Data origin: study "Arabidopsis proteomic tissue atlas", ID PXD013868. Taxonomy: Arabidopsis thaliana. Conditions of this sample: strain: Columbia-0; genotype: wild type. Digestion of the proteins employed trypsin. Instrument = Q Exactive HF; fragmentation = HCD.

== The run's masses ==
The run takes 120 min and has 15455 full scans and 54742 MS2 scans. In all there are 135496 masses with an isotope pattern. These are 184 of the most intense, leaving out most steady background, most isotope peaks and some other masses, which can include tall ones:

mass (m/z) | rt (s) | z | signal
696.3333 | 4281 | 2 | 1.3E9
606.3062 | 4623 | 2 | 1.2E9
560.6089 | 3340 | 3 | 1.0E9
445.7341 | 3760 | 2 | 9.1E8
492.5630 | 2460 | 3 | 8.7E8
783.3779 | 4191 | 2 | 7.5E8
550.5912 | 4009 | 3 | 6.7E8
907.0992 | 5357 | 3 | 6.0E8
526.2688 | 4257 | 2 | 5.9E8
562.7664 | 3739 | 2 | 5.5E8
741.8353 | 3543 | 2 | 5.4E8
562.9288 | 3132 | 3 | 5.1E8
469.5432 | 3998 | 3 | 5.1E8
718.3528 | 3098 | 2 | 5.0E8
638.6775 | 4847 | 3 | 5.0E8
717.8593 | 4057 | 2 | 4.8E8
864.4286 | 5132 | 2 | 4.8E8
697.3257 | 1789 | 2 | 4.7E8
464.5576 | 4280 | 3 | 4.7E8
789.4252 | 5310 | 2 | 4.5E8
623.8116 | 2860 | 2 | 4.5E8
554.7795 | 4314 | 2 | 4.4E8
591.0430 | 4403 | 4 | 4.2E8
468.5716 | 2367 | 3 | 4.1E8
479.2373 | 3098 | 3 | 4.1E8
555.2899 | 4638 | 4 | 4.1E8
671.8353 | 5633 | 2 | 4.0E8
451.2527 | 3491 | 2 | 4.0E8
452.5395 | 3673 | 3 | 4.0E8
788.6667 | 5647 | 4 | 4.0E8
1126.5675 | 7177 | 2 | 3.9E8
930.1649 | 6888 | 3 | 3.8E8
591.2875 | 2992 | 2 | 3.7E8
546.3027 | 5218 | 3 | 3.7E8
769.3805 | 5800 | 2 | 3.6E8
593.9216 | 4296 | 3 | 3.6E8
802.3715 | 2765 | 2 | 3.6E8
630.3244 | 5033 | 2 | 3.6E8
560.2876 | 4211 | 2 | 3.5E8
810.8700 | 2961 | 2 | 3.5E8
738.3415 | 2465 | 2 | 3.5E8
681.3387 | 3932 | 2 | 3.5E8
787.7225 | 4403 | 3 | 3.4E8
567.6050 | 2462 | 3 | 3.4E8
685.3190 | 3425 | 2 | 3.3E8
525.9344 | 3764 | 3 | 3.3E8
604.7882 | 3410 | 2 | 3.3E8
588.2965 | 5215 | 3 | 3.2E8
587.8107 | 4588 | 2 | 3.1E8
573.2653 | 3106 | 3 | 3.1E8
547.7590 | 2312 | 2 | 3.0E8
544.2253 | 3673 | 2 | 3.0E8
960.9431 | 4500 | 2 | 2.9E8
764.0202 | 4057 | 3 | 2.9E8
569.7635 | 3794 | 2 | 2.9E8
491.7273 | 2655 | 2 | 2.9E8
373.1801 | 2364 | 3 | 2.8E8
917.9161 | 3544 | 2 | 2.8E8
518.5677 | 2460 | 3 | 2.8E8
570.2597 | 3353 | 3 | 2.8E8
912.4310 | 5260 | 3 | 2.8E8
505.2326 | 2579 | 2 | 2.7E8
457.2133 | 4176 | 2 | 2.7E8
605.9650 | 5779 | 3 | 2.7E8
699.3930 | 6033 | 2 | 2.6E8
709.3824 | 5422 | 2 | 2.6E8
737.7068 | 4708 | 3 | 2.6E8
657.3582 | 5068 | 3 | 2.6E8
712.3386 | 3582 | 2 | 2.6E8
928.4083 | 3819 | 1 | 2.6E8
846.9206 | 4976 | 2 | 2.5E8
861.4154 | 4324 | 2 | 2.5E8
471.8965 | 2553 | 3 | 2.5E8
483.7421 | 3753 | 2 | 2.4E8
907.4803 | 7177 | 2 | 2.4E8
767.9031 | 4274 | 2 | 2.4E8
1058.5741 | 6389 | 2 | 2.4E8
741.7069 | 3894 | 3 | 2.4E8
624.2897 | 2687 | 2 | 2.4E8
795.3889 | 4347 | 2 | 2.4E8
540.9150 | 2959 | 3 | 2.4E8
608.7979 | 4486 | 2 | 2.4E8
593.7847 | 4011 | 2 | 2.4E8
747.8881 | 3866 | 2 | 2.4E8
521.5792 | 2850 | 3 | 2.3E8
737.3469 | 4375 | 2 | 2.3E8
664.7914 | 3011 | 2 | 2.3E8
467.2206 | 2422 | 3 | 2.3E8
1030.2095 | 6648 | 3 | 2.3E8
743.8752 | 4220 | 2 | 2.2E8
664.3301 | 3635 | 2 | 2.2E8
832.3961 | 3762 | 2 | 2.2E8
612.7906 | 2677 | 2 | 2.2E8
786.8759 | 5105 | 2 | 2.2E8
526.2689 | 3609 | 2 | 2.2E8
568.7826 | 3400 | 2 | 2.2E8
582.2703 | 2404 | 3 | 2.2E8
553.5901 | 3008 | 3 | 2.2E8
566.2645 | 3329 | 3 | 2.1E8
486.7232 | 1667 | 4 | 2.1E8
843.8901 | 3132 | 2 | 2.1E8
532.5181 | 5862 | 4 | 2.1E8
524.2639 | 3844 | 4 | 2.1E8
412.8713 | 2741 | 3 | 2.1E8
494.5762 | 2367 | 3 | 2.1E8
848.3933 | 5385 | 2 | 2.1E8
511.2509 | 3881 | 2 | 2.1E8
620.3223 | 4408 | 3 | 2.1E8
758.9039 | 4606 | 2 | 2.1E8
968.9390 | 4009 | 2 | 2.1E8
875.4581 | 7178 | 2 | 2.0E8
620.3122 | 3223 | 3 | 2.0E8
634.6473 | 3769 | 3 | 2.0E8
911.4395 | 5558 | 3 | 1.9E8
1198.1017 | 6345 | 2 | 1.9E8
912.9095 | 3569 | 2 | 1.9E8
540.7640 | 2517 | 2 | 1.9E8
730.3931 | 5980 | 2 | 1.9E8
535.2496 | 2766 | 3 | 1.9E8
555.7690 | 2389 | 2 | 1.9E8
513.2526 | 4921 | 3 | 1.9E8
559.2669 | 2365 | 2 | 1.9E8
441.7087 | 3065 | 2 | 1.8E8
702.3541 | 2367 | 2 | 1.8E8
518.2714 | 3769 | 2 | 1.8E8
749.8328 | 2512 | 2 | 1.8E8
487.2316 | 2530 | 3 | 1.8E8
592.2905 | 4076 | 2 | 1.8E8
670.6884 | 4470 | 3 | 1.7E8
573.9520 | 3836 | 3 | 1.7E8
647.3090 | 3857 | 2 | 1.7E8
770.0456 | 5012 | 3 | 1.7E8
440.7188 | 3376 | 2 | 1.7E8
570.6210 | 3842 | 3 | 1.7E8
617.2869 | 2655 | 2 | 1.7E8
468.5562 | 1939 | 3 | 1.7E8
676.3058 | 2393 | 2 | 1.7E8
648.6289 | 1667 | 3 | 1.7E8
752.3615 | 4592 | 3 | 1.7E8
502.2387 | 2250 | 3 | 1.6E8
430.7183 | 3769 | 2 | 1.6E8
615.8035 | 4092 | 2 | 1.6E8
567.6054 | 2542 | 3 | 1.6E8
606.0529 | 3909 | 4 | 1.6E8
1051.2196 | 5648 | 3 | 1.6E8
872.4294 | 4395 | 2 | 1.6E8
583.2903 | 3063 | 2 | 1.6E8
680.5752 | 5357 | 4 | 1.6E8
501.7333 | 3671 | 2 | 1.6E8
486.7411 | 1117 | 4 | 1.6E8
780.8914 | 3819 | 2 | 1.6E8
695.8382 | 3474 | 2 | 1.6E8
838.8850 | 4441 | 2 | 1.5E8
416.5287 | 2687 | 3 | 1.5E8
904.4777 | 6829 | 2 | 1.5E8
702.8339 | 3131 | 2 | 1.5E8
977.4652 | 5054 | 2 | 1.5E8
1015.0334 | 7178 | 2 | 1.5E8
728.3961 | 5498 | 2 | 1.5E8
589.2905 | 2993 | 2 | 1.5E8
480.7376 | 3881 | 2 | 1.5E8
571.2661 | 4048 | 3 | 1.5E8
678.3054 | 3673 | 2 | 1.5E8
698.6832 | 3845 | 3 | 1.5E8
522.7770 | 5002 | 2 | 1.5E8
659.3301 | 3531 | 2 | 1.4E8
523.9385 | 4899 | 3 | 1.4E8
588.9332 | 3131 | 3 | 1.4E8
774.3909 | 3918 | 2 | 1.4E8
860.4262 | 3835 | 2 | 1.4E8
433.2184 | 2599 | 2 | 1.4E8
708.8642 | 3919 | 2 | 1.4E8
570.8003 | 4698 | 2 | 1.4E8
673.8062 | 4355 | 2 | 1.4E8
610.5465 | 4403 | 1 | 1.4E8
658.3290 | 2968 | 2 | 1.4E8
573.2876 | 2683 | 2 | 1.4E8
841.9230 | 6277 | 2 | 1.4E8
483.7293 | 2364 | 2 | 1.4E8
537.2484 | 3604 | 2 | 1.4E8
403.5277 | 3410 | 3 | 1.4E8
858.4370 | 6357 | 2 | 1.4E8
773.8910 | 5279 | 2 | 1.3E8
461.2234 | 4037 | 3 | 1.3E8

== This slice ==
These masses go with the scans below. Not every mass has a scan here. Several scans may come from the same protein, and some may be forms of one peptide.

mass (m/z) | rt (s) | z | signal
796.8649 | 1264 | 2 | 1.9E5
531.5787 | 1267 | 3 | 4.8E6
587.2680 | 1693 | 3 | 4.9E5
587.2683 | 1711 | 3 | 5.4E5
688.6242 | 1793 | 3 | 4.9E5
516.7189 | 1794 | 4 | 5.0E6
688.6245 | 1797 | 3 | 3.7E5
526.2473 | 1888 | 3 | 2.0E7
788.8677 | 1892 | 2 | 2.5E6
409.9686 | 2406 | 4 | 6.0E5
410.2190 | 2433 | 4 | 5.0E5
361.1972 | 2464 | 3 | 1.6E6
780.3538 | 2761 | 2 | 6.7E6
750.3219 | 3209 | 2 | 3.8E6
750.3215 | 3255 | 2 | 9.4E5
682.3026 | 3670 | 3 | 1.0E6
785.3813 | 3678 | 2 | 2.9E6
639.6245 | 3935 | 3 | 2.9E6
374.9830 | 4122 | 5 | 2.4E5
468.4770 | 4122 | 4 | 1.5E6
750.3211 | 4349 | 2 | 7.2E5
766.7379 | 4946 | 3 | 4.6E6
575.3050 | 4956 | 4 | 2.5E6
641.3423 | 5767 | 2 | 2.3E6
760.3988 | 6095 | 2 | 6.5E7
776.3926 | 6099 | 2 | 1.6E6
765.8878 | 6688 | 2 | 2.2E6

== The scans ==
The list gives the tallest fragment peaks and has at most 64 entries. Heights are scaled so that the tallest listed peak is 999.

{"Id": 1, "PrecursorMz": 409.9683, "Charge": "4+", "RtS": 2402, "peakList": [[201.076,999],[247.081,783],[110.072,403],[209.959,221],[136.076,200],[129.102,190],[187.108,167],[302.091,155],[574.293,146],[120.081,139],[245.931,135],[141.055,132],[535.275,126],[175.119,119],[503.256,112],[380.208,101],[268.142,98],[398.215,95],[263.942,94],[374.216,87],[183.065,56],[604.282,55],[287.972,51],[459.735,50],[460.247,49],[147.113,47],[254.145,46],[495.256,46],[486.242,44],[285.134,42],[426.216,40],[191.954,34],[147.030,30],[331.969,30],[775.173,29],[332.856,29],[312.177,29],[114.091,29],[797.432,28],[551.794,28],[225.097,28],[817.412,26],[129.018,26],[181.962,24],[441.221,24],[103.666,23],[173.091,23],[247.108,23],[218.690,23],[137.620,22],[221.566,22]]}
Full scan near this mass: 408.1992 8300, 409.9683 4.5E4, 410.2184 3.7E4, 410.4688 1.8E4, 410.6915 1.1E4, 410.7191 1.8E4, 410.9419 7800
Best hit: HFLHLATDKAEQAR [0.99]
Source protein: Eukaryotic translation initiation factor 3 subunit A (TIF3A1, Q9LD55)
Assignments: 110.072 -> immonium H, 120.081 -> immonium F, 175.119 -> y1, 268.142 -> b4 2+, 285.134 -> b2, 374.216 -> y3, 380.208 -> b3-H2O, 398.215 -> b3, 459.735 -> y8 2+, 486.242 -> y9-H2O 2+, 495.256 -> y9 2+, 503.256 -> y4, 535.275 -> b4, 551.794 -> y10 2+, 574.293 -> y5, 817.412 -> y7

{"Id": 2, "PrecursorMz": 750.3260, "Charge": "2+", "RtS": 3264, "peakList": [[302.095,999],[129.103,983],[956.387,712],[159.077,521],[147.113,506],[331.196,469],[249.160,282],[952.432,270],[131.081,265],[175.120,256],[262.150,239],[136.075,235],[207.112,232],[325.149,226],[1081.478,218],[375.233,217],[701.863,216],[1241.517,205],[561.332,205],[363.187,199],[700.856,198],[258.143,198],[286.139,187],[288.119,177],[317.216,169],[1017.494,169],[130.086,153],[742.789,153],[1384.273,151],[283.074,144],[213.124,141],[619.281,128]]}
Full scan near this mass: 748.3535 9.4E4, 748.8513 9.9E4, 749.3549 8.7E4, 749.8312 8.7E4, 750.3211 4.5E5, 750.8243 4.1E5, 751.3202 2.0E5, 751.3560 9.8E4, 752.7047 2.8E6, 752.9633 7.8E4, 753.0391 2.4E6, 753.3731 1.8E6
Best hit: ESAMEDM(ox)ESVLSR [0.90]
Source protein: Eukaryotic translation initiation factor 5B (AT9943_LOCUS5686, A0A7G2E3E1)
Assignments: 175.120 -> y1, 262.150 -> y2, 288.119 -> b3, 375.233 -> y3, 561.332 -> y5, 952.432 -> y8, 1081.478 -> y9

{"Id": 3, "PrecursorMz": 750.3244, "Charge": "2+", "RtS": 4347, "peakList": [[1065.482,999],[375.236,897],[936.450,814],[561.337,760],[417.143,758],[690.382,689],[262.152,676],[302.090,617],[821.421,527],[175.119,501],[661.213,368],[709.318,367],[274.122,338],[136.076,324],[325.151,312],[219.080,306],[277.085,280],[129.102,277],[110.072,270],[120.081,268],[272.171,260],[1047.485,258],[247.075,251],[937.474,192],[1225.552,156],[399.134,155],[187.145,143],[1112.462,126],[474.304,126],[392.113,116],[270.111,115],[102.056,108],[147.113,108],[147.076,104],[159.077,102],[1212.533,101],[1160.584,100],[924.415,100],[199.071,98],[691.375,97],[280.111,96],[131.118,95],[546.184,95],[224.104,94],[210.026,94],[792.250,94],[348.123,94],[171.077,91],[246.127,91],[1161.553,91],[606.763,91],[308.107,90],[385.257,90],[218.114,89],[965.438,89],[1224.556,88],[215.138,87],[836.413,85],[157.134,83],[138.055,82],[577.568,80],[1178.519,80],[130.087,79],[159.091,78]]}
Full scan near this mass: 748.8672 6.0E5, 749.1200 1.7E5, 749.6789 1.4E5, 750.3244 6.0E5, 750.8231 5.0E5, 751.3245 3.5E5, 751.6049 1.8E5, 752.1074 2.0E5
Same precursor as scan 2, but 18 min later. A modification may sit on another residue here, which would move the fragments between the two sites. The peaks in common include scan 2's y1, y2, y3 and y5.
Best hit: ESAM(ox)EDMESVLSR [0.99]
Source protein: Eukaryotic translation initiation factor 5B (AT9943_LOCUS5686, A0A7G2E3E1)
Assignments: 102.056 -> a1, 159.077 -> int. SA, 175.119 -> y1, 199.071 -> b2-H2O, 219.080 -> int. AM(ox), 247.075 -> int. DM, 262.152 -> y2, 270.111 -> b3-H2O, 277.085 -> int. M(ox)E, 348.123 -> int. AM(ox)E, 375.236 -> y3, 392.113 -> int. M(ox)ED, 417.143 -> b4-H2O, 474.304 -> y4, 546.184 -> b5-H2O, 561.337 -> y5, 606.763 -> y10 2+, 661.213 -> b6-H2O, 690.382 -> y6, 792.250 -> b7-H2O, 821.421 -> y7, 936.450 -> y8, 1047.485 -> y9-H2O, 1065.482 -> y9, 1212.533 -> y10

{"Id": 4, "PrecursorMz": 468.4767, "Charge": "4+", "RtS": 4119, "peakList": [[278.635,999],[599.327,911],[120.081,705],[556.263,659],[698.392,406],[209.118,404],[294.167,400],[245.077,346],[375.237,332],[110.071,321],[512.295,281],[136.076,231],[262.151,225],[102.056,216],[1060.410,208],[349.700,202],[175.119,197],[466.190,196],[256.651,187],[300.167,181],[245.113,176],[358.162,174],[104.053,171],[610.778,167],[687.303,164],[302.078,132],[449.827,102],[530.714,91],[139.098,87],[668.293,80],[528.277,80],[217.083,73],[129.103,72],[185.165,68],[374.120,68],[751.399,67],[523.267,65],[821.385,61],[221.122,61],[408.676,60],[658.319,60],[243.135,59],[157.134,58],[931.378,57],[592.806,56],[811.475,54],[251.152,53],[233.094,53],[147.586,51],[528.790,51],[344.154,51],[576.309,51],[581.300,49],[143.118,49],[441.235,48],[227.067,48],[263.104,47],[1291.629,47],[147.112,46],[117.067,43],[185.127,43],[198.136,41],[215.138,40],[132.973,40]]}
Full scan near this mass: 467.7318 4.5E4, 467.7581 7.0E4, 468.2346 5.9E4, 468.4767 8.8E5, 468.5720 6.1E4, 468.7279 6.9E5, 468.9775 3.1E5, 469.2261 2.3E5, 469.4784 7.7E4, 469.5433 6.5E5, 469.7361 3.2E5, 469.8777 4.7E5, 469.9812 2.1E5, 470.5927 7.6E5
Best hit: RHFDMEDELVSHISR [0.99]
Source protein: Eukaryotic translation initiation factor 5B (AT9943_LOCUS5686, A0A7G2E3E1)
Assignments: 102.056 -> immonium E, 104.053 -> immonium M, 110.071 -> immonium H, 120.081 -> immonium F, 147.586 -> b2 2+, 175.119 -> y1, 215.138 -> int. EL-CO, 217.083 -> int. ED-CO, 221.122 -> b3 2+, 227.067 -> int. ED-H2O, 243.135 -> int. EL, 245.077 -> int. ED, 251.152 -> int. HI, 256.651 -> y4 2+, 262.151 -> y2, 263.104 -> int. FD, 278.635 -> b4 2+, 294.167 -> b2, 300.167 -> y5 2+, 344.154 -> b5 2+, 349.700 -> y6 2+, 358.162 -> int. DEL, 374.120 -> int. EDE, 375.237 -> y3, 408.676 -> b6 2+, 441.235 -> b3, 466.190 -> b7 2+, 512.295 -> y4, 528.277 -> y9 2+, 530.714 -> b8 2+, 556.263 -> b4, 592.806 -> y10 2+, 599.327 -> y5, 658.319 -> y11 2+, 687.303 -> b5, 698.392 -> y6, 811.475 -> y7, 931.378 -> b7, 1060.410 -> b8

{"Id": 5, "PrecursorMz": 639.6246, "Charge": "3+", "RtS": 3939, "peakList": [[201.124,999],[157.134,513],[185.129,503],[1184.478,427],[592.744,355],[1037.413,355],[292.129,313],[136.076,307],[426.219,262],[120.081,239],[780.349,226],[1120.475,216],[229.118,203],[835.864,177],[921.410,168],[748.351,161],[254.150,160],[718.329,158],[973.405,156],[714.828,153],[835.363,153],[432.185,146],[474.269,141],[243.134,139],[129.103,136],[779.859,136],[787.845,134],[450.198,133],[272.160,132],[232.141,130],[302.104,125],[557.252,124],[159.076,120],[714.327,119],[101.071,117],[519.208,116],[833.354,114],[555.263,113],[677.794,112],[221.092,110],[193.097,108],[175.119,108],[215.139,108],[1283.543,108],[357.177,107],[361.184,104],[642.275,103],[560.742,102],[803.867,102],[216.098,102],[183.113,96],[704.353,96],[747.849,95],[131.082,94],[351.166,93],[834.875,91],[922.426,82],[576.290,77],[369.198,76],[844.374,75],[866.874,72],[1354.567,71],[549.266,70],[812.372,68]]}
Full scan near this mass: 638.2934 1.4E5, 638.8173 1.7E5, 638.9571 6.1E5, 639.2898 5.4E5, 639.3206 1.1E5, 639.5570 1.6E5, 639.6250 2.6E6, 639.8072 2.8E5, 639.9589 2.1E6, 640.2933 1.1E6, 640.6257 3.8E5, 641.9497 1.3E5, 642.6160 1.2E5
Best hit: LASAGYAVFGM(ox)DYEGHGR [0.99]
Source protein: hypothetical protein (AT9943_LOCUS14341, A0A7G2ETM9)
Assignments: 120.081 -> immonium F, 131.082 -> int. AS-CO, 136.076 -> immonium Y, 157.134 -> a2, 159.076 -> int. AS, 175.119 -> y1, 185.129 -> b2, 193.097 -> int. GY-CO, 216.098 -> int. SAG, 221.092 -> int. GY, 232.141 -> y2, 254.150 -> b3-H2O, 272.160 -> b3, 292.129 -> int. AGY, 369.198 -> y3, 426.219 -> y4, 519.208 -> y9 2+, 555.263 -> y5, 560.742 -> y10-CH4SO 2+, 592.744 -> y10 2+, 642.275 -> y11 2+, 677.794 -> y12 2+, 718.329 -> y6, 787.845 -> y14 2+, 833.354 -> y7, 834.875 -> y16-CH4SO 2+, 866.874 -> y16 2+, 973.405 -> y9-CH4SO, 1037.413 -> y9, 1120.475 -> y10-CH4SO, 1184.478 -> y10, 1283.543 -> y11, 1354.567 -> y12
Probably mixed in: DLQMM(ox)EFGDKTEIGER, 3+, precursor 638.96. Ions: 229.118 -> b2, 357.177 -> b3, 361.184 -> y3, 474.269 -> y4, 704.353 -> y6

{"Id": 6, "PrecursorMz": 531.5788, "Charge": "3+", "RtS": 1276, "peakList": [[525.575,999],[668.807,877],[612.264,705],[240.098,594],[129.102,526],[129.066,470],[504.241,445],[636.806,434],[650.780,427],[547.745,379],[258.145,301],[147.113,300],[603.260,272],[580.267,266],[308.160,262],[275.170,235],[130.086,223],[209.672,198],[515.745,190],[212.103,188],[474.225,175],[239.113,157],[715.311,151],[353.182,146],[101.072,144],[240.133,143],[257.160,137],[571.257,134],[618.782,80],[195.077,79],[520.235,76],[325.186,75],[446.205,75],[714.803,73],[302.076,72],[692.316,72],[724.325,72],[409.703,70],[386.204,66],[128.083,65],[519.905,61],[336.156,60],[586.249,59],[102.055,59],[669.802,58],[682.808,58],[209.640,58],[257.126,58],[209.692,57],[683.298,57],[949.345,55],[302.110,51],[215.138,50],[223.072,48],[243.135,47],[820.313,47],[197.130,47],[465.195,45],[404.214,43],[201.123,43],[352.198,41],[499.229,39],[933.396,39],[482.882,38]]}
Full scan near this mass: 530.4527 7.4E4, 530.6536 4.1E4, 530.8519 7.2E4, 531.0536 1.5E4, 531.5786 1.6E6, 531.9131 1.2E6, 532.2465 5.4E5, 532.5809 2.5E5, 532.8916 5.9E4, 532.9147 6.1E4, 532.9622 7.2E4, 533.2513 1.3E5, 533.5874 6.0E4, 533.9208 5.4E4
Best hit: QQLEM(ox)EREEEQK [0.99]
Source protein: Eukaryotic translation initiation factor 3 subunit A (TIF3A1, Q9LD55)
Assignments: 101.072 -> a1, 102.055 -> immonium E, 129.102 -> y1-H2O, 130.086 -> y1-NH3, 147.113 -> y1, 215.138 -> int. LE-CO, 239.113 -> b2-H2O, 240.098 -> b2-NH3, 243.135 -> int. LE, 257.126 -> b2, 257.160 -> y2-H2O, 258.145 -> y2-NH3, 275.170 -> y2, 352.198 -> b3-H2O, 353.182 -> b3-NH3, 386.204 -> y3-H2O, 404.214 -> y3, 409.703 -> y6 2+, 446.205 -> y10 3+, 474.225 -> y7 2+, 515.745 -> y8-CH4SO 2+, 525.575 -> precursor-H2O 3+, 547.745 -> y8 2+, 580.267 -> y9-CH4SO 2+, 586.249 -> b9-H2O 2+, 603.260 -> y9-H2O 2+, 612.264 -> y9 2+, 636.806 -> y10-CH4SO 2+, 650.780 -> b10-H2O 2+, 668.807 -> y10 2+, 714.803 -> b11-H2O 2+, 724.325 -> y11-NH3 2+

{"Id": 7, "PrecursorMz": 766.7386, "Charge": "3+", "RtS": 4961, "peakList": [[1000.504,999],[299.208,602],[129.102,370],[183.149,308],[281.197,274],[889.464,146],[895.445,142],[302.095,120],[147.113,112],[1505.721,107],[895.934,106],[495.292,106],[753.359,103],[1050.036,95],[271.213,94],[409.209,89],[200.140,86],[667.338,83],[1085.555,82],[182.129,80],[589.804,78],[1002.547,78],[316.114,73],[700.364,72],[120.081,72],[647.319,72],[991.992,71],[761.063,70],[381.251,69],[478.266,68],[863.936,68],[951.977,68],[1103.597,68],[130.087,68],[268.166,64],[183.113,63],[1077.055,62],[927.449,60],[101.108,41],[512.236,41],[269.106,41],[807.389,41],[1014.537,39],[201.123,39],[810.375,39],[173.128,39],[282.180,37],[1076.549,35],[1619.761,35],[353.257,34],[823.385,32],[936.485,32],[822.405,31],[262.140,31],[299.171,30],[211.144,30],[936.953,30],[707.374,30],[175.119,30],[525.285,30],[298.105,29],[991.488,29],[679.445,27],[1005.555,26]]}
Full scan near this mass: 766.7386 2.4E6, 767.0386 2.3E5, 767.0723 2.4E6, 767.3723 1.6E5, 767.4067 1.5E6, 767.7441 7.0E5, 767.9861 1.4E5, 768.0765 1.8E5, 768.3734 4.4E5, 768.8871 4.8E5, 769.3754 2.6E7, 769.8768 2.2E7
Best hit: KAVPLGLNPDDELIREEFDK [0.99]
Source protein: Calcium uniporter protein 2, mitochondrial (MCU2, Q8VYR0)
Assignments: 101.108 -> a1, 120.081 -> immonium F, 129.102 -> y1-H2O, 130.087 -> y1-NH3, 147.113 -> y1, 182.129 -> b2-H2O, 183.113 -> b2-NH3, 183.149 -> int. PL-CO, 200.140 -> b2, 211.144 -> int. PL, 262.140 -> y2, 268.166 -> int. AVP, 271.213 -> a3, 281.197 -> b3-H2O, 282.180 -> b3-NH3, 299.208 -> b3, 381.251 -> int. AVPL, 409.209 -> y3, 495.292 -> int. PLGLN, 525.285 -> y8 2+, 589.804 -> y9 2+, 647.319 -> y10 2+, 667.338 -> y17 3+, 679.445 -> b7, 700.364 -> y18 3+, 753.359 -> y12 2+, 761.063 -> precursor-NH3 3+, 810.375 -> y13 2+, 823.385 -> y6, 895.445 -> y15 2+, 936.485 -> y7, 951.977 -> y16 2+, 991.488 -> y17-H2O 2+, 991.992 -> y17-NH3 2+, 1000.504 -> y17 2+, 1050.036 -> y18 2+, 1076.549 -> b19 2+, 1077.055 -> y19-NH3 2+, 1085.555 -> y19 2+, 1505.721 -> y12, 1619.761 -> y13

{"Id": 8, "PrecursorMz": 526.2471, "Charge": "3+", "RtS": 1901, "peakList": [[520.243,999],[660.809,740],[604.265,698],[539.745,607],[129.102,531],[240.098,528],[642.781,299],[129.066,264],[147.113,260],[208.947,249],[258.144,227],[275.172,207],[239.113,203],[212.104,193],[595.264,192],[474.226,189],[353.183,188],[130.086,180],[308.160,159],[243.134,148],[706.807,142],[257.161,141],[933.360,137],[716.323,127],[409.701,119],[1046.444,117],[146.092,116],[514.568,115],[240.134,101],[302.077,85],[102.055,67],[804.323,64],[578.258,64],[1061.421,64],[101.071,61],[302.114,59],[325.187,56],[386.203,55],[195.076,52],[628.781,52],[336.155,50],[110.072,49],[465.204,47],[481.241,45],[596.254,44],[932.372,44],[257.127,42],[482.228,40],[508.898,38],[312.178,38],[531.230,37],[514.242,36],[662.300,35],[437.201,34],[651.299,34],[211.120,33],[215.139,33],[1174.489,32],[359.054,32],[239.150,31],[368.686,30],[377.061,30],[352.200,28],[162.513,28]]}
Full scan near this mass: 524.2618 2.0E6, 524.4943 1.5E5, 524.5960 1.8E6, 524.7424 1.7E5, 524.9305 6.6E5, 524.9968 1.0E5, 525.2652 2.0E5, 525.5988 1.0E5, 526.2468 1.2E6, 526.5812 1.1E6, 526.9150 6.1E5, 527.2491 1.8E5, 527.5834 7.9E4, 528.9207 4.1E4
Against scan 6, the neutral mass is about 16.00 Da lighter. Recurring here: scan 6's b2, y1, y2, y6 2+ and y7 2+. Moved by the same mass, divided by the ion's charge: that scan's y8 2+ to 539.745, y9 2+ to 604.265, y10 2+ to 660.809.
Best hit: QQLEMEREEEQK [0.99]
Source protein: Eukaryotic translation initiation factor 3 subunit A (TIF3A1, Q9LD55)
Assignments: 101.071 -> a1, 102.055 -> immonium E, 129.102 -> y1-H2O, 130.086 -> y1-NH3, 147.113 -> y1, 215.139 -> int. LE-CO, 239.113 -> b2-H2O, 240.098 -> b2-NH3, 243.134 -> int. LE, 257.127 -> b2, 257.161 -> y2-H2O, 258.144 -> y2-NH3, 275.172 -> y2, 352.200 -> b3-H2O, 353.183 -> b3-NH3, 386.203 -> y3-H2O, 409.701 -> y6 2+, 474.226 -> y7 2+, 481.241 -> b4-H2O, 482.228 -> b4-NH3, 520.243 -> precursor-H2O 3+, 531.230 -> y8-NH3 2+, 539.745 -> y8 2+, 578.258 -> b9-H2O 2+, 595.264 -> y9-H2O 2+, 604.265 -> y9 2+, 642.781 -> b10-H2O 2+, 660.809 -> y10 2+, 662.300 -> y5, 706.807 -> b11-H2O 2+, 716.323 -> y11-NH3 2+

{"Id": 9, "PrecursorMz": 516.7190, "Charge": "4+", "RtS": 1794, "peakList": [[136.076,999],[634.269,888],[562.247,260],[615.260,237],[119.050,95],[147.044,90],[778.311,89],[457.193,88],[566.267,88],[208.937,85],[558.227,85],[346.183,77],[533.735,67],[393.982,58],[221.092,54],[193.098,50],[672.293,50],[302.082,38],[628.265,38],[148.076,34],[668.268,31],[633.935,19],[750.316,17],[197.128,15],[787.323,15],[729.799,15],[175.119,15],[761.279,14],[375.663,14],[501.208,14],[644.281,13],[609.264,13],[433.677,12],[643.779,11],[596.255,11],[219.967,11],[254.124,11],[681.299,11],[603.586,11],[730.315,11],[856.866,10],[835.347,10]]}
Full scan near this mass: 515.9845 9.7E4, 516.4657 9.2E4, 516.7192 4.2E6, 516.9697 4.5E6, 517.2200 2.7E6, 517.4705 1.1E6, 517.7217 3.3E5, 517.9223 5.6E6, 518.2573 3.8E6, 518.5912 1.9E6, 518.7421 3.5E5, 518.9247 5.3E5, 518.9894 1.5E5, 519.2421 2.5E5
Best hit: YGGGRDDGYGGGRDDGYGGGR [0.99]
Source protein: DNA/RNA-binding protein Alba-like domain-containing protein (AXX17_At3g06940, A0A178V8F0)
Assignments: 136.076 -> immonium Y, 175.119 -> y1, 193.098 -> a2, 221.092 -> b2, 346.183 -> y4, 533.735 -> y11 2+, 562.247 -> y12 2+, 566.267 -> y6, 596.255 -> y18 3+, 615.260 -> y19 3+, 634.269 -> y20 3+, 643.779 -> y13 2+, 644.281 -> y13 2+ iso1, 672.293 -> y14 2+, 681.299 -> y7, 729.799 -> y15 2+, 750.316 -> a8, 761.279 -> b8-NH3, 778.311 -> b8, 787.323 -> y16 2+

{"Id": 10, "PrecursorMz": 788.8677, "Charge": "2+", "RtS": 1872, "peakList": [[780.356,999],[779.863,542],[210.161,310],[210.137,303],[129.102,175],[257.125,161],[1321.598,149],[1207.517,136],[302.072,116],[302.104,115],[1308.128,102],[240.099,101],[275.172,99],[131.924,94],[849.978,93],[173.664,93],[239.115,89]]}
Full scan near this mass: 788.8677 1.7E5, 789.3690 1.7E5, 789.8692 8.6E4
Best hit: QQLEMEREEEQK [0.90]
Source protein: Eukaryotic translation initiation factor 3 subunit A (TIF3A1, Q9LD55)
Assignments: 129.102 -> y1-H2O, 239.115 -> b2-H2O, 240.099 -> b2-NH3, 257.125 -> b2, 275.172 -> y2, 779.863 -> precursor-H2O 2+, 780.356 -> precursor-NH3 2+, 1207.517 -> y9

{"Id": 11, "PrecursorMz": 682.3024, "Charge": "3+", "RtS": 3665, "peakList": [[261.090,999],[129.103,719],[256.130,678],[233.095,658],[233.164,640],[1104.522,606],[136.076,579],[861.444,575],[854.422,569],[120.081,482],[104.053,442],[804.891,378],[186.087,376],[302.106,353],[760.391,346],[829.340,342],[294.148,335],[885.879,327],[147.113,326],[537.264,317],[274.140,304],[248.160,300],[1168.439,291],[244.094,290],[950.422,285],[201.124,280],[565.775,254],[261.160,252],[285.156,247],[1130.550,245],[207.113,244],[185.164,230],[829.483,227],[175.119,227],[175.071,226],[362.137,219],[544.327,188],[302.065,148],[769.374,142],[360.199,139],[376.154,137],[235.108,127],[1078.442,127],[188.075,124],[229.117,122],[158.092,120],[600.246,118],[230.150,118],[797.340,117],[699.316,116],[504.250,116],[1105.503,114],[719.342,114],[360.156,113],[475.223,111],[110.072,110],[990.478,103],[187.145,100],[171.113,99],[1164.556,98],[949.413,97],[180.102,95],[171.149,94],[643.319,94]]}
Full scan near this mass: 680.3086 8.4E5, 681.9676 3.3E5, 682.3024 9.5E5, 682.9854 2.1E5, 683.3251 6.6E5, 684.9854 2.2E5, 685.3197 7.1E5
Best hit: not identified

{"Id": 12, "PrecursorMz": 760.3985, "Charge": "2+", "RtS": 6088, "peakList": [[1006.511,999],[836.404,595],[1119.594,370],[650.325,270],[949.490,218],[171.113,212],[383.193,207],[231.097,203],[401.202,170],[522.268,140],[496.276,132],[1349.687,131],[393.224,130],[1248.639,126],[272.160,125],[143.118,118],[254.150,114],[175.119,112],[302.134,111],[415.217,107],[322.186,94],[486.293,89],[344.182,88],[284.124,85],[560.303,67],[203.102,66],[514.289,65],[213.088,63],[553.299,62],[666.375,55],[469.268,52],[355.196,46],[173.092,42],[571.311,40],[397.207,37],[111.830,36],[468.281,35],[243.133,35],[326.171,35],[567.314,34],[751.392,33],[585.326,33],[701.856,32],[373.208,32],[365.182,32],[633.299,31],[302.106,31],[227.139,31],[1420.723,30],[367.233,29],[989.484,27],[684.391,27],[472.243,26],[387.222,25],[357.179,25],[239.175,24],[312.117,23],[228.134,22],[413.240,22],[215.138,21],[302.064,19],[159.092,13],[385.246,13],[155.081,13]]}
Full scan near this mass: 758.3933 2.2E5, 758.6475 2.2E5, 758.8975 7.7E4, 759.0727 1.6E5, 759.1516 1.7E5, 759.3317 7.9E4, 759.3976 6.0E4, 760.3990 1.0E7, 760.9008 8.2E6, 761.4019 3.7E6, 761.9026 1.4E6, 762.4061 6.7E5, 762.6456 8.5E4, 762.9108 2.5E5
Best hit: VATELGLWQEAFR [0.99]
Source protein: Eukaryotic translation initiation factor 3 subunit A (TIF3A1, Q9LD55)
Assignments: 143.118 -> a2, 155.081 -> int. AT-H2O, 159.092 -> immonium W, 171.113 -> b2, 173.092 -> int. AT, 175.119 -> y1, 203.102 -> int. TE-CO, 213.088 -> int. TE-H2O, 215.138 -> int. EL-CO, 231.097 -> int. TE, 243.133 -> int. EL, 254.150 -> b3-H2O, 272.160 -> b3, 284.124 -> int. ATE-H2O, 302.134 -> int. ATE, 322.186 -> y2, 326.171 -> int. TEL-H2O, 344.182 -> int. TEL, 373.208 -> a4, 383.193 -> b4-H2O, 393.224 -> y3, 401.202 -> b4, 413.240 -> int. ELGL, 415.217 -> int. ATEL, 486.293 -> a5, 496.276 -> b5-H2O, 514.289 -> b5, 522.268 -> y4, 553.299 -> b6-H2O, 560.303 -> y9 2+, 571.311 -> b6, 633.299 -> y5-NH3, 650.325 -> y5, 666.375 -> b7-H2O, 684.391 -> b7, 701.856 -> y12-H2O 2+, 751.392 -> precursor-H2O 2+, 836.404 -> y6, 949.490 -> y7, 989.484 -> y8-NH3, 1006.511 -> y8, 1119.594 -> y9, 1248.639 -> y10, 1349.687 -> y11, 1420.723 -> y12

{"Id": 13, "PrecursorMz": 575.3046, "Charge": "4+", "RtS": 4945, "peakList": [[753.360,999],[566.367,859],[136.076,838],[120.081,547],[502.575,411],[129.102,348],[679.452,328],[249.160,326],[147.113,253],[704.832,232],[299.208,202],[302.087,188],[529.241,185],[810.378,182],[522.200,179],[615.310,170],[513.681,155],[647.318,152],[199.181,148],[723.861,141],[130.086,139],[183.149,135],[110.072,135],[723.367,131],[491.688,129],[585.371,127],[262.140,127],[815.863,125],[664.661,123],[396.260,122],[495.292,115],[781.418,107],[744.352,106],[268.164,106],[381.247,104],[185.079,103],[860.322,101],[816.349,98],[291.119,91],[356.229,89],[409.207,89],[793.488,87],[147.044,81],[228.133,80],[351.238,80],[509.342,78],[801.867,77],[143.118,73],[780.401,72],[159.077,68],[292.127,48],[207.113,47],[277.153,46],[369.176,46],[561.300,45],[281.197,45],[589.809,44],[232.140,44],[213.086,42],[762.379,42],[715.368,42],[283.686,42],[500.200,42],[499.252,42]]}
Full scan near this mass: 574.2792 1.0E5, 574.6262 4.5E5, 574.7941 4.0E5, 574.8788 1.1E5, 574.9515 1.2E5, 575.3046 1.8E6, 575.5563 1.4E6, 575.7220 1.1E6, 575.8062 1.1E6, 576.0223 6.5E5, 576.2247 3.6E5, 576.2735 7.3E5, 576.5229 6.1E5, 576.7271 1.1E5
Same neutral mass as scan 7, at another charge and at about the same time. Shared peaks include that scan's b7, y1, y2, y3, y9 2+, y10 2+, y12 2+ and y13 2+.
Best hit: KAVPLGLNPDDELIREEFDK [0.99]
Source protein: Calcium uniporter protein 2, mitochondrial (MCU2, Q8VYR0)
Assignments: 120.081 -> immonium F, 129.102 -> y1-H2O, 130.086 -> y1-NH3, 147.113 -> y1, 213.086 -> int. PD, 228.133 -> int. LN, 262.140 -> y2, 268.164 -> int. AVP, 281.197 -> b3-H2O, 283.686 -> b6 2+, 299.208 -> b3, 381.247 -> int. AVPL, 396.260 -> b4, 409.207 -> y3, 495.292 -> int. PLGLN, 502.575 -> y12 3+, 509.342 -> b5, 566.367 -> b6, 589.809 -> y9 2+, 647.318 -> y10 2+, 679.452 -> b7, 704.832 -> y11 2+, 744.352 -> y12-H2O 2+, 753.360 -> y12 2+, 793.488 -> b8, 801.867 -> y13-NH3 2+, 810.378 -> y13 2+

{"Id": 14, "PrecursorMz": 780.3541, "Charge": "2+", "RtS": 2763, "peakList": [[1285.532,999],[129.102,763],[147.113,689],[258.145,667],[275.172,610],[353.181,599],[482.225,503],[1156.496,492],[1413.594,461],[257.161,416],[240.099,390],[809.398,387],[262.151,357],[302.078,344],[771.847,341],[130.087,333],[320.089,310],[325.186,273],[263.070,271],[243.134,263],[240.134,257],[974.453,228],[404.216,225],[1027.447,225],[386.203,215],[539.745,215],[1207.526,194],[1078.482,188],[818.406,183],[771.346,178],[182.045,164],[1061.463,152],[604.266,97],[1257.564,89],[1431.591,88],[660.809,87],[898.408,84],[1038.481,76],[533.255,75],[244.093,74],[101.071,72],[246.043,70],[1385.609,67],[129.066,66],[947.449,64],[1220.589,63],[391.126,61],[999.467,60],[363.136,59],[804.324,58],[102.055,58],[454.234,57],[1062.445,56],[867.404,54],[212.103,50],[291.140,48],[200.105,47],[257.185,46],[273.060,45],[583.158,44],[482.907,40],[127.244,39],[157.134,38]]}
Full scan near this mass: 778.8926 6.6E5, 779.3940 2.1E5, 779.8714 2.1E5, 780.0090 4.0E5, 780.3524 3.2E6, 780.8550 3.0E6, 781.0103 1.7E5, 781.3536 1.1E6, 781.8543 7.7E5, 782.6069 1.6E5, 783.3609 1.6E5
Against scan 8, the neutral mass is about 17.03 Da lighter. Recurring here: scan 8's y1, y2, y8 2+, y9 2+ and y10 2+. Moved by the same mass: scan 8's b2 to 240.099.
Best hit: (pyro)-QQLEMEREEEQK [0.99]
Source protein: Eukaryotic translation initiation factor 3 subunit A (TIF3A1, Q9LD55)
Assignments: 101.071 -> immonium Q, 102.055 -> immonium E, 129.102 -> y1-H2O, 130.087 -> y1-NH3, 147.113 -> y1, 212.103 -> a2, 240.099 -> b2, 243.134 -> int. LE, 257.161 -> y2-H2O, 258.145 -> y2-NH3, 275.172 -> y2, 325.186 -> a3, 353.181 -> b3, 386.203 -> y3-H2O, 404.216 -> y3, 482.225 -> b4, 533.255 -> y4, 539.745 -> y8 2+, 604.266 -> y9 2+, 660.809 -> y10 2+, 771.346 -> precursor-H2O 2+, 771.847 -> precursor-NH3 2+, 818.406 -> y6, 898.408 -> b7, 947.449 -> y7, 1027.447 -> b8, 1061.463 -> y8-NH3, 1078.482 -> y8, 1156.496 -> b9, 1207.526 -> y9, 1285.532 -> b10, 1385.609 -> a11, 1413.594 -> b11

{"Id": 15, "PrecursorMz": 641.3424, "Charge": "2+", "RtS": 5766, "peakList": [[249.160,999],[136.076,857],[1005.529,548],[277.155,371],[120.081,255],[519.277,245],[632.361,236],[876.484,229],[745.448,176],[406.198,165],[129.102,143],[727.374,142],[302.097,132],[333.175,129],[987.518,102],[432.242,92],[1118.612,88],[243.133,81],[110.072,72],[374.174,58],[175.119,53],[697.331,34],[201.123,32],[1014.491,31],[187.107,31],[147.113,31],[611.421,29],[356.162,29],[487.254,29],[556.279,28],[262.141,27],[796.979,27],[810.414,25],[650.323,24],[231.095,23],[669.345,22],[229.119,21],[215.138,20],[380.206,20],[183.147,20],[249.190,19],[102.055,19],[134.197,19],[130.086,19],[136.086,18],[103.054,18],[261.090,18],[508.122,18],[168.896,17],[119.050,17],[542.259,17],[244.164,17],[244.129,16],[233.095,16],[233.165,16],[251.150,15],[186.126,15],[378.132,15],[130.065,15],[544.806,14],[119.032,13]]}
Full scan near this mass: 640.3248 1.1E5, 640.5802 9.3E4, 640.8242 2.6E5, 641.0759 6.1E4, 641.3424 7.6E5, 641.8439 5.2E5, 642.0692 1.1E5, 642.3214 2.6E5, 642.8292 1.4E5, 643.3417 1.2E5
Best hit: YLEMLLSVADK [0.99]
Source protein: Protein disulfide-isomerase like 2-2 (PDIL2-2, Q9MAU6)
Assignments: 102.055 -> immonium E, 129.102 -> y1-H2O, 130.086 -> y1-NH3, 136.076 -> immonium Y, 147.113 -> y1, 187.107 -> int. SV, 201.123 -> int. LS, 215.138 -> int. LE-CO, 233.095 -> int. EM-CO, 243.133 -> int. LE, 244.129 -> y2-H2O, 249.160 -> a2, 261.090 -> int. EM, 262.141 -> y2, 277.155 -> b2, 333.175 -> y3, 356.162 -> int. LEM-H2O, 374.174 -> int. LEM, 406.198 -> b3, 432.242 -> y4, 519.277 -> y5, 632.361 -> y6, 650.323 -> b5, 745.448 -> y7, 876.484 -> y8, 987.518 -> y9-H2O, 1005.529 -> y9, 1118.612 -> y10

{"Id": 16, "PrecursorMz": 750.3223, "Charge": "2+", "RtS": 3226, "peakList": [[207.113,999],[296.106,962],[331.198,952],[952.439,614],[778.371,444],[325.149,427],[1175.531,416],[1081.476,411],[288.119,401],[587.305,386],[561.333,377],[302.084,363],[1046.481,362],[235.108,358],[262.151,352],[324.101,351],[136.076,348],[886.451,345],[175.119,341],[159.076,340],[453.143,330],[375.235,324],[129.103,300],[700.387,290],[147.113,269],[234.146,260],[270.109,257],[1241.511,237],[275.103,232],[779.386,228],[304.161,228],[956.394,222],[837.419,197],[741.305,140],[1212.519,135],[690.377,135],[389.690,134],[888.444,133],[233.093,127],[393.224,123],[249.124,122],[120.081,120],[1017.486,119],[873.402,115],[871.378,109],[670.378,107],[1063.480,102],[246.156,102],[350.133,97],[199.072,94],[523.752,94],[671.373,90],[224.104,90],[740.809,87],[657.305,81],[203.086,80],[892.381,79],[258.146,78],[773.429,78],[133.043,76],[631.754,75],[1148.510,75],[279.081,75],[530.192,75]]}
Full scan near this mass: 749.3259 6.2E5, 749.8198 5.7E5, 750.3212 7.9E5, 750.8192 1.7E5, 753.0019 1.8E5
The same precursor as scan 3, but 19 min earlier. A modification may sit on another residue here, which would move the fragments between the two sites. Recurring here: scan 3's y1, y2, y3, y5, y6 and y10.
Best hit: ESAMEDM(ox)ESVLSR [0.99]
Source protein: Eukaryotic translation initiation factor 5B (AT9943_LOCUS5686, A0A7G2E3E1)
Assignments: 175.119 -> y1, 199.072 -> b2-H2O, 262.151 -> y2, 270.109 -> b3-H2O, 288.119 -> b3, 375.235 -> y3, 530.192 -> b5-H2O, 561.333 -> y5, 690.377 -> y6, 837.419 -> y7, 888.444 -> y8-CH4SO, 952.439 -> y8, 1017.486 -> y9-CH4SO, 1063.480 -> y9-H2O, 1081.476 -> y9, 1212.519 -> y10
Probably mixed in: SFDDTDM(ox)PEIPSK, 2+, precursor 749.32. Ions: 147.113 -> y1, 234.146 -> y2, 235.108 -> b2, 331.198 -> y3, 350.133 -> b3, 670.378 -> y6, 1148.510 -> y10

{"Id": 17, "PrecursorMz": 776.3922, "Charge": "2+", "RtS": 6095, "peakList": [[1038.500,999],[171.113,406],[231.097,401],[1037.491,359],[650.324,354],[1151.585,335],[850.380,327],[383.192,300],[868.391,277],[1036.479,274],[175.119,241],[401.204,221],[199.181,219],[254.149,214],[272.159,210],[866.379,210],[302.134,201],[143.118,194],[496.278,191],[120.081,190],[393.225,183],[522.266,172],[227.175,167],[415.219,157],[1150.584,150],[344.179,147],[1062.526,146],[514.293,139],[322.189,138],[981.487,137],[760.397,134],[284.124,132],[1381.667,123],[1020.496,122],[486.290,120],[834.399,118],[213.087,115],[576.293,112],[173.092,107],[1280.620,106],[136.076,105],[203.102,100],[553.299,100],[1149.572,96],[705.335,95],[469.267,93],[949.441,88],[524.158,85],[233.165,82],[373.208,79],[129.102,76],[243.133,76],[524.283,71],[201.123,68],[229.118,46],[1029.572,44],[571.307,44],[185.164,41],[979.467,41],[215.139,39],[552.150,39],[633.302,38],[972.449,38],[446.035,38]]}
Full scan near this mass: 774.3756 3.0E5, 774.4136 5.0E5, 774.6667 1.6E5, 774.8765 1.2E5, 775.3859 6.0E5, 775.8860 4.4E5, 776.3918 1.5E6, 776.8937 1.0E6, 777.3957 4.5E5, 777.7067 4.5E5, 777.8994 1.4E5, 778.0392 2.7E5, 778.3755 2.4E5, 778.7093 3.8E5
Against scan 12, the neutral mass is about 31.99 Da heavier. The peaks in common include scan 12's b4, b5, b6, y1, y2, y3, y4 and y5. Shifted by that mass, divided by the ion's charge: scan 12's y6 to 868.391, y7 to 981.487, y8 to 1038.500, y9 to 1151.585, y9 2+ to 576.293.
Best hit: VATELGLW(diox)QEAFR [0.90]
Source protein: Eukaryotic translation initiation factor 3 subunit A (TIF3A1, Q9LD55)
Assignments: 120.081 -> immonium F, 143.118 -> a2, 171.113 -> b2, 173.092 -> int. AT, 175.119 -> y1, 203.102 -> int. TE-CO, 213.087 -> int. TE-H2O, 215.139 -> int. EL-CO, 231.097 -> int. TE, 243.133 -> int. EL, 254.149 -> b3-H2O, 272.159 -> b3, 284.124 -> int. ATE-H2O, 302.134 -> int. ATE, 322.189 -> y2, 344.179 -> int. TEL, 373.208 -> a4, 383.192 -> b4-H2O, 393.225 -> y3, 401.204 -> b4, 415.219 -> int. ATEL, 486.290 -> a5, 496.278 -> b5-H2O, 514.293 -> b5, 522.266 -> y4, 553.299 -> b6-H2O, 571.307 -> b6, 576.293 -> y9 2+, 633.302 -> y5-NH3, 650.324 -> y5, 850.380 -> y6-H2O, 868.391 -> y6, 981.487 -> y7, 1020.496 -> y8-H2O, 1038.500 -> y8, 1151.585 -> y9, 1280.620 -> y10, 1381.667 -> y11

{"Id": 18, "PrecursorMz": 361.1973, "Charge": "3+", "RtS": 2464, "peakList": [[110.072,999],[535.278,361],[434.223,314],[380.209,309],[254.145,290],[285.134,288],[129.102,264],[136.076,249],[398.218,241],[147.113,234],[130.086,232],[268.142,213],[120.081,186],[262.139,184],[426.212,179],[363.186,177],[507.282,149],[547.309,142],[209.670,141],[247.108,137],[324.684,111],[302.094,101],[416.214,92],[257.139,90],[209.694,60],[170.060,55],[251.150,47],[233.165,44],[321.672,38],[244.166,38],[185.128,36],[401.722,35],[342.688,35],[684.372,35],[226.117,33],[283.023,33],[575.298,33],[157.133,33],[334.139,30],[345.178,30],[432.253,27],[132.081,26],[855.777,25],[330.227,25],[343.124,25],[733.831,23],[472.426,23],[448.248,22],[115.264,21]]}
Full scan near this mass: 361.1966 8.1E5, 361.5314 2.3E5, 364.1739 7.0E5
Against scan 1, this peptide measures about 555.27 Da lighter. Shared peaks include that scan's b2, b3, b4 and b4 2+. Moved by the same mass: scan 1's y7 to 262.139 (y2 here).
Best hit: HFLHLATDK [0.99]
Source protein: Eukaryotic translation initiation factor 3 subunit A (TIF3A1, Q9LD55)
Assignments: 110.072 -> immonium H, 120.081 -> immonium F, 129.102 -> y1-H2O, 130.086 -> y1-NH3, 147.113 -> y1, 157.133 -> int. LA-CO, 185.128 -> int. LA, 251.150 -> int. LH, 257.139 -> a2, 262.139 -> y2, 268.142 -> b4 2+, 285.134 -> b2, 324.684 -> b5 2+, 342.688 -> y6 2+, 345.178 -> y3-H2O, 363.186 -> y3, 380.209 -> b3-H2O, 398.218 -> b3, 401.722 -> b7-H2O 2+, 416.214 -> y4-H2O, 434.223 -> y4, 507.282 -> a4, 535.278 -> b4, 547.309 -> y5, 684.372 -> y6

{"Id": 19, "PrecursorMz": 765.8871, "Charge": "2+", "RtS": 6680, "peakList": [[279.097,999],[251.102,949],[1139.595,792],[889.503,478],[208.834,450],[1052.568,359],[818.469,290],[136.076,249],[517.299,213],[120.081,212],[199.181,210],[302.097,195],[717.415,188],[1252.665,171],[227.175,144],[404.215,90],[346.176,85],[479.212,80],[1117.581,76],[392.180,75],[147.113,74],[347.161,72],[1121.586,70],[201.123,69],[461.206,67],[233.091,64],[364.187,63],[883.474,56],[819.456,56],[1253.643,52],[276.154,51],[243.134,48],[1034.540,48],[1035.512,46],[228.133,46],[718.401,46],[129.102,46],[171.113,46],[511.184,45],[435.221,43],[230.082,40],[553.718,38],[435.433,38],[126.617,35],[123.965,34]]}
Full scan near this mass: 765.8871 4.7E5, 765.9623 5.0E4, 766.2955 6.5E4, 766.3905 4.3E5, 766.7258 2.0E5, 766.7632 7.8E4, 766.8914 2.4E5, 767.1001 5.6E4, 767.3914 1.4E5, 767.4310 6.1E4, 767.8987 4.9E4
Best hit: N(deam)YISYATSLLQEK [0.95]
Source protein: DNA/RNA-binding protein Alba-like domain-containing protein (AXX17_At3g06940, A0A178V8F0)
Assignments: 129.102 -> y1-H2O, 136.076 -> immonium Y, 147.113 -> y1, 199.181 -> int. LL-CO, 201.123 -> int. IS, 227.175 -> int. LL, 251.102 -> a2, 276.154 -> y2, 279.097 -> b2, 364.187 -> a3, 392.180 -> b3, 404.215 -> y3, 435.221 -> int. ISYA, 461.206 -> b4-H2O, 479.212 -> b4, 517.299 -> y4, 717.415 -> y6, 818.469 -> y7, 889.503 -> y8, 1034.540 -> y9-H2O, 1052.568 -> y9, 1121.586 -> y10-H2O, 1139.595 -> y10, 1252.665 -> y11

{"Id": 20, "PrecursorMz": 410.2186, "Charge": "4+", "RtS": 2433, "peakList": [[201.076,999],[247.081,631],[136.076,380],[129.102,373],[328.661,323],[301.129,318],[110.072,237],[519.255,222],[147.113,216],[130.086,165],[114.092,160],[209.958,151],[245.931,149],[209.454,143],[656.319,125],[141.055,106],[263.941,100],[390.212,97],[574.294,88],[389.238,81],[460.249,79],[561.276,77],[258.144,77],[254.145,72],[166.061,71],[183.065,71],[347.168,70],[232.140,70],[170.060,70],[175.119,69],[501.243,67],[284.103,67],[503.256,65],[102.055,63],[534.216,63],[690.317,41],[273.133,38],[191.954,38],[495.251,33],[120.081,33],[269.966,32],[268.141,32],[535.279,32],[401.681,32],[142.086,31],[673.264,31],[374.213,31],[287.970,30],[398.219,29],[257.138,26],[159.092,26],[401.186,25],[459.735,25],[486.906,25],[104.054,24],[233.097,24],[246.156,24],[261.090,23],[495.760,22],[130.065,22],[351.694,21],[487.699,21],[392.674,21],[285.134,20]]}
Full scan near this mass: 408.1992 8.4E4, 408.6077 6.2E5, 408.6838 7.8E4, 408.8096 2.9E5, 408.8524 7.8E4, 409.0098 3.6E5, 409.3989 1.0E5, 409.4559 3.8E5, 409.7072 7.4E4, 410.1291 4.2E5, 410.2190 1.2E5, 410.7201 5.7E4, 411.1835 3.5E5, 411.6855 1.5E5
Best hit: HFLHLATDKAEQAR picked at isotope +1 [0.90]
Source protein: Eukaryotic translation initiation factor 3 subunit A (TIF3A1, Q9LD55)
Assignments: 102.055 -> immonium E, 110.072 -> immonium H, 120.081 -> immonium F, 175.119 -> y1, 246.156 -> y2, 257.138 -> a2, 268.141 -> b4 2+, 285.134 -> b2, 351.694 -> y6 2+, 374.213 -> y3, 398.219 -> b3, 459.735 -> y8 2+, 495.251 -> y9 2+, 503.256 -> y4, 535.279 -> b4, 574.294 -> y5

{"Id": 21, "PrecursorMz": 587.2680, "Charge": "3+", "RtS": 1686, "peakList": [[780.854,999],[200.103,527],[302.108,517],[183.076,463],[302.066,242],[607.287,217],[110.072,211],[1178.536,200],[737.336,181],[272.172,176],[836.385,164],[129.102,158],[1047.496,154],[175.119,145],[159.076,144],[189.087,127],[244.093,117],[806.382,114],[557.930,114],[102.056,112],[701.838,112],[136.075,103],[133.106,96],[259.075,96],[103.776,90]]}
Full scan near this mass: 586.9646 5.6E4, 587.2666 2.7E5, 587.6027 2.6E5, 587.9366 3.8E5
Best hit: AQSASHMELEN(deam)EKER [0.80]
Source protein: Eukaryotic translation initiation factor 3 subunit A (TIF3A1, Q9LD55), if the peptide is right
Assignments: 102.056 -> immonium E, 110.072 -> immonium H, 159.076 -> int. SA, 175.119 -> y1, 183.076 -> b2-NH3, 200.103 -> b2, 737.336 -> y12 2+, 780.854 -> y13 2+, 1047.496 -> y8, 1178.536 -> y9

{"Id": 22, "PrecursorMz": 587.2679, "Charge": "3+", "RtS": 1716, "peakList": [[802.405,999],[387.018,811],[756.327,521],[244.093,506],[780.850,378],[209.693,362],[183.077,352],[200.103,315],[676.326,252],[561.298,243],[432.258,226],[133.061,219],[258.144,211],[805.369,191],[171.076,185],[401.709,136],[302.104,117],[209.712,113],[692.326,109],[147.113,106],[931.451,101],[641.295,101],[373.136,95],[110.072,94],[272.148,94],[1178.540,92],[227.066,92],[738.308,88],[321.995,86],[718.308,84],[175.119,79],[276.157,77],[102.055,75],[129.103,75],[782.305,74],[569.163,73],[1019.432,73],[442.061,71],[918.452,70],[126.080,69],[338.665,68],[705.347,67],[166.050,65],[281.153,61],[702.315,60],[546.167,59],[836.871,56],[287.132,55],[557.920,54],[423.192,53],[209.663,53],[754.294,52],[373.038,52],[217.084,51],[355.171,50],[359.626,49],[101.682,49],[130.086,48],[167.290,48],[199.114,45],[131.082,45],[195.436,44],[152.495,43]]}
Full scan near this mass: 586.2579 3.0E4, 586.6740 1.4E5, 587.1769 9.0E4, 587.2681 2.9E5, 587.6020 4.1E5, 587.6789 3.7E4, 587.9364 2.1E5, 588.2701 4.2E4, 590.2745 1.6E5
Best hit: AQSASHMELEN(deam)EKER [0.99]
Source protein: Eukaryotic translation initiation factor 3 subunit A (TIF3A1, Q9LD55)
Assignments: 102.055 -> immonium E, 110.072 -> immonium H, 175.119 -> y1, 183.077 -> b2-NH3, 200.103 -> b2, 272.148 -> y4-H2O 2+, 281.153 -> y4 2+, 287.132 -> b3, 338.665 -> y5 2+, 432.258 -> y3, 561.298 -> y4, 676.326 -> y5, 780.850 -> y13 2+, 805.369 -> y6, 918.452 -> y7, 1178.540 -> y9

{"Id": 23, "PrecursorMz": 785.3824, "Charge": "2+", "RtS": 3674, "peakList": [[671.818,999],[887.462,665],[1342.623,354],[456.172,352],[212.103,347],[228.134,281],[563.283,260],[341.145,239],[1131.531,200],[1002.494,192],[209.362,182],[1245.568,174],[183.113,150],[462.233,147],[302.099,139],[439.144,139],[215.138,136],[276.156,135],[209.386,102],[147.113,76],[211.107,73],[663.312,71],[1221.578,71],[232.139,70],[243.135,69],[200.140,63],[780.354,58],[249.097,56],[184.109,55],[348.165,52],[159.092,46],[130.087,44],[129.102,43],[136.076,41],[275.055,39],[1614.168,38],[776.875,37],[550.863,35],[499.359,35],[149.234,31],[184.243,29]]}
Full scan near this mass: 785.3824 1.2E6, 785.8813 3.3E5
Best hit: LNPNEDPNITWEK [0.99]
Source protein: Zinc finger AN1 and C2H2 domain-containing stress-associated protein 11 (SAP11, Q8VZ42)
Assignments: 129.102 -> y1-H2O, 130.087 -> y1-NH3, 147.113 -> y1, 159.092 -> immonium W, 184.109 -> int. NP-CO, 200.140 -> a2, 211.107 -> b2-NH3, 212.103 -> int. NP, 215.138 -> int. IT, 228.134 -> b2, 276.156 -> y2, 341.145 -> int. PNE, 456.172 -> int. PNED, 462.233 -> y3, 563.283 -> y4, 671.818 -> y11 2+, 776.875 -> precursor-NH3 2+, 780.354 -> b7, 887.462 -> y7, 1002.494 -> y8, 1131.531 -> y9, 1245.568 -> y10, 1342.623 -> y11

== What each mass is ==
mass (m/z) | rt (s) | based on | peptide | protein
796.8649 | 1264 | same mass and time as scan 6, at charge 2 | QQLEM(ox)EREEEQK | TIF3A1
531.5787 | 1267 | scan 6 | QQLEM(ox)EREEEQK | TIF3A1
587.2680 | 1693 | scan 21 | AQSASHMELEN(deam)EKER (uncertain) | TIF3A1, if the peptide is right
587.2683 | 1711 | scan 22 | AQSASHMELEN(deam)EKER | TIF3A1
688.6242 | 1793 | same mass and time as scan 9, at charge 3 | YGGGRDDGYGGGRDDGYGGGR | DNA/RNA-binding protein Alba-like domain-containing protein (A0A178V8F0)
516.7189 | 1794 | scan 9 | YGGGRDDGYGGGRDDGYGGGR | DNA/RNA-binding protein Alba-like domain-containing protein (A0A178V8F0)
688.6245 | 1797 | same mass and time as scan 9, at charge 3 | YGGGRDDGYGGGRDDGYGGGR | DNA/RNA-binding protein Alba-like domain-containing protein (A0A178V8F0)
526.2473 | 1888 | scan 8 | QQLEMEREEEQK | TIF3A1
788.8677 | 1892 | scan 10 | QQLEMEREEEQK | TIF3A1
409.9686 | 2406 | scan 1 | HFLHLATDKAEQAR | TIF3A1
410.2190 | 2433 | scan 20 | HFLHLATDKAEQAR picked at isotope +1 | TIF3A1
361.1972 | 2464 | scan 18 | HFLHLATDK | TIF3A1
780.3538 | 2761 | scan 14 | (pyro)-QQLEMEREEEQK | TIF3A1
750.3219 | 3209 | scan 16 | ESAMEDM(ox)ESVLSR | Eukaryotic translation initiation factor 5B (A0A7G2E3E1)
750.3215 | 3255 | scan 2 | ESAMEDM(ox)ESVLSR | Eukaryotic translation initiation factor 5B (A0A7G2E3E1)
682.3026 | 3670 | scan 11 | no label | -
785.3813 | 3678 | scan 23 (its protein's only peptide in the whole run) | LNPNEDPNITWEK | SAP11 (rests on one peptide)
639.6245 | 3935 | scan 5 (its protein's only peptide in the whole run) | LASAGYAVFGM(ox)DYEGHGR | hypothetical protein (A0A7G2ETM9) (rests on one peptide)
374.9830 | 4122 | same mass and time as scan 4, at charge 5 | RHFDMEDELVSHISR | Eukaryotic translation initiation factor 5B (A0A7G2E3E1)
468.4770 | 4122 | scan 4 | RHFDMEDELVSHISR | Eukaryotic translation initiation factor 5B (A0A7G2E3E1)
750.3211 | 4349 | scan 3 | ESAM(ox)EDMESVLSR | Eukaryotic translation initiation factor 5B (A0A7G2E3E1)
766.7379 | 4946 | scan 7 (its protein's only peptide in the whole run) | KAVPLGLNPDDELIREEFDK | MCU2 (rests on one peptide)
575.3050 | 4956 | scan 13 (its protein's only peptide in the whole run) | KAVPLGLNPDDELIREEFDK | MCU2 (rests on one peptide)
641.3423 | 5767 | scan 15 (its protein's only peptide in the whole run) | YLEMLLSVADK | PDIL2-2 (rests on one peptide)
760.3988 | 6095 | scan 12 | VATELGLWQEAFR | TIF3A1
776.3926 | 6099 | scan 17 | VATELGLW(diox)QEAFR | TIF3A1
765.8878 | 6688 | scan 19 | N(deam)YISYATSLLQEK | DNA/RNA-binding protein Alba-like domain-containing protein (A0A178V8F0)

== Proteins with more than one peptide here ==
- Scans 1, 6, 8, 10, 12, 14, 17, 18, 20 and 22: 5 peptides of Eukaryotic translation initiation factor 3 subunit A (TIF3A1, Q9LD55). These scans cover residues 91-104, 240-252, 336-350 and 581-592 of its 987 residues. Scan 21 may belong here too.
- Scans 2, 3, 4 and 16: 2 peptides of Eukaryotic translation initiation factor 5B (AT9943_LOCUS5686, A0A7G2E3E1). These scans cover residues 1033-1045 and 1248-1262 of its 1311 residues.
- Scans 9 and 19: 2 peptides of DNA/RNA-binding protein Alba-like domain-containing protein (AXX17_At3g06940, A0A178V8F0). These scans cover residues 31-43 and 299-319 of its 453 residues.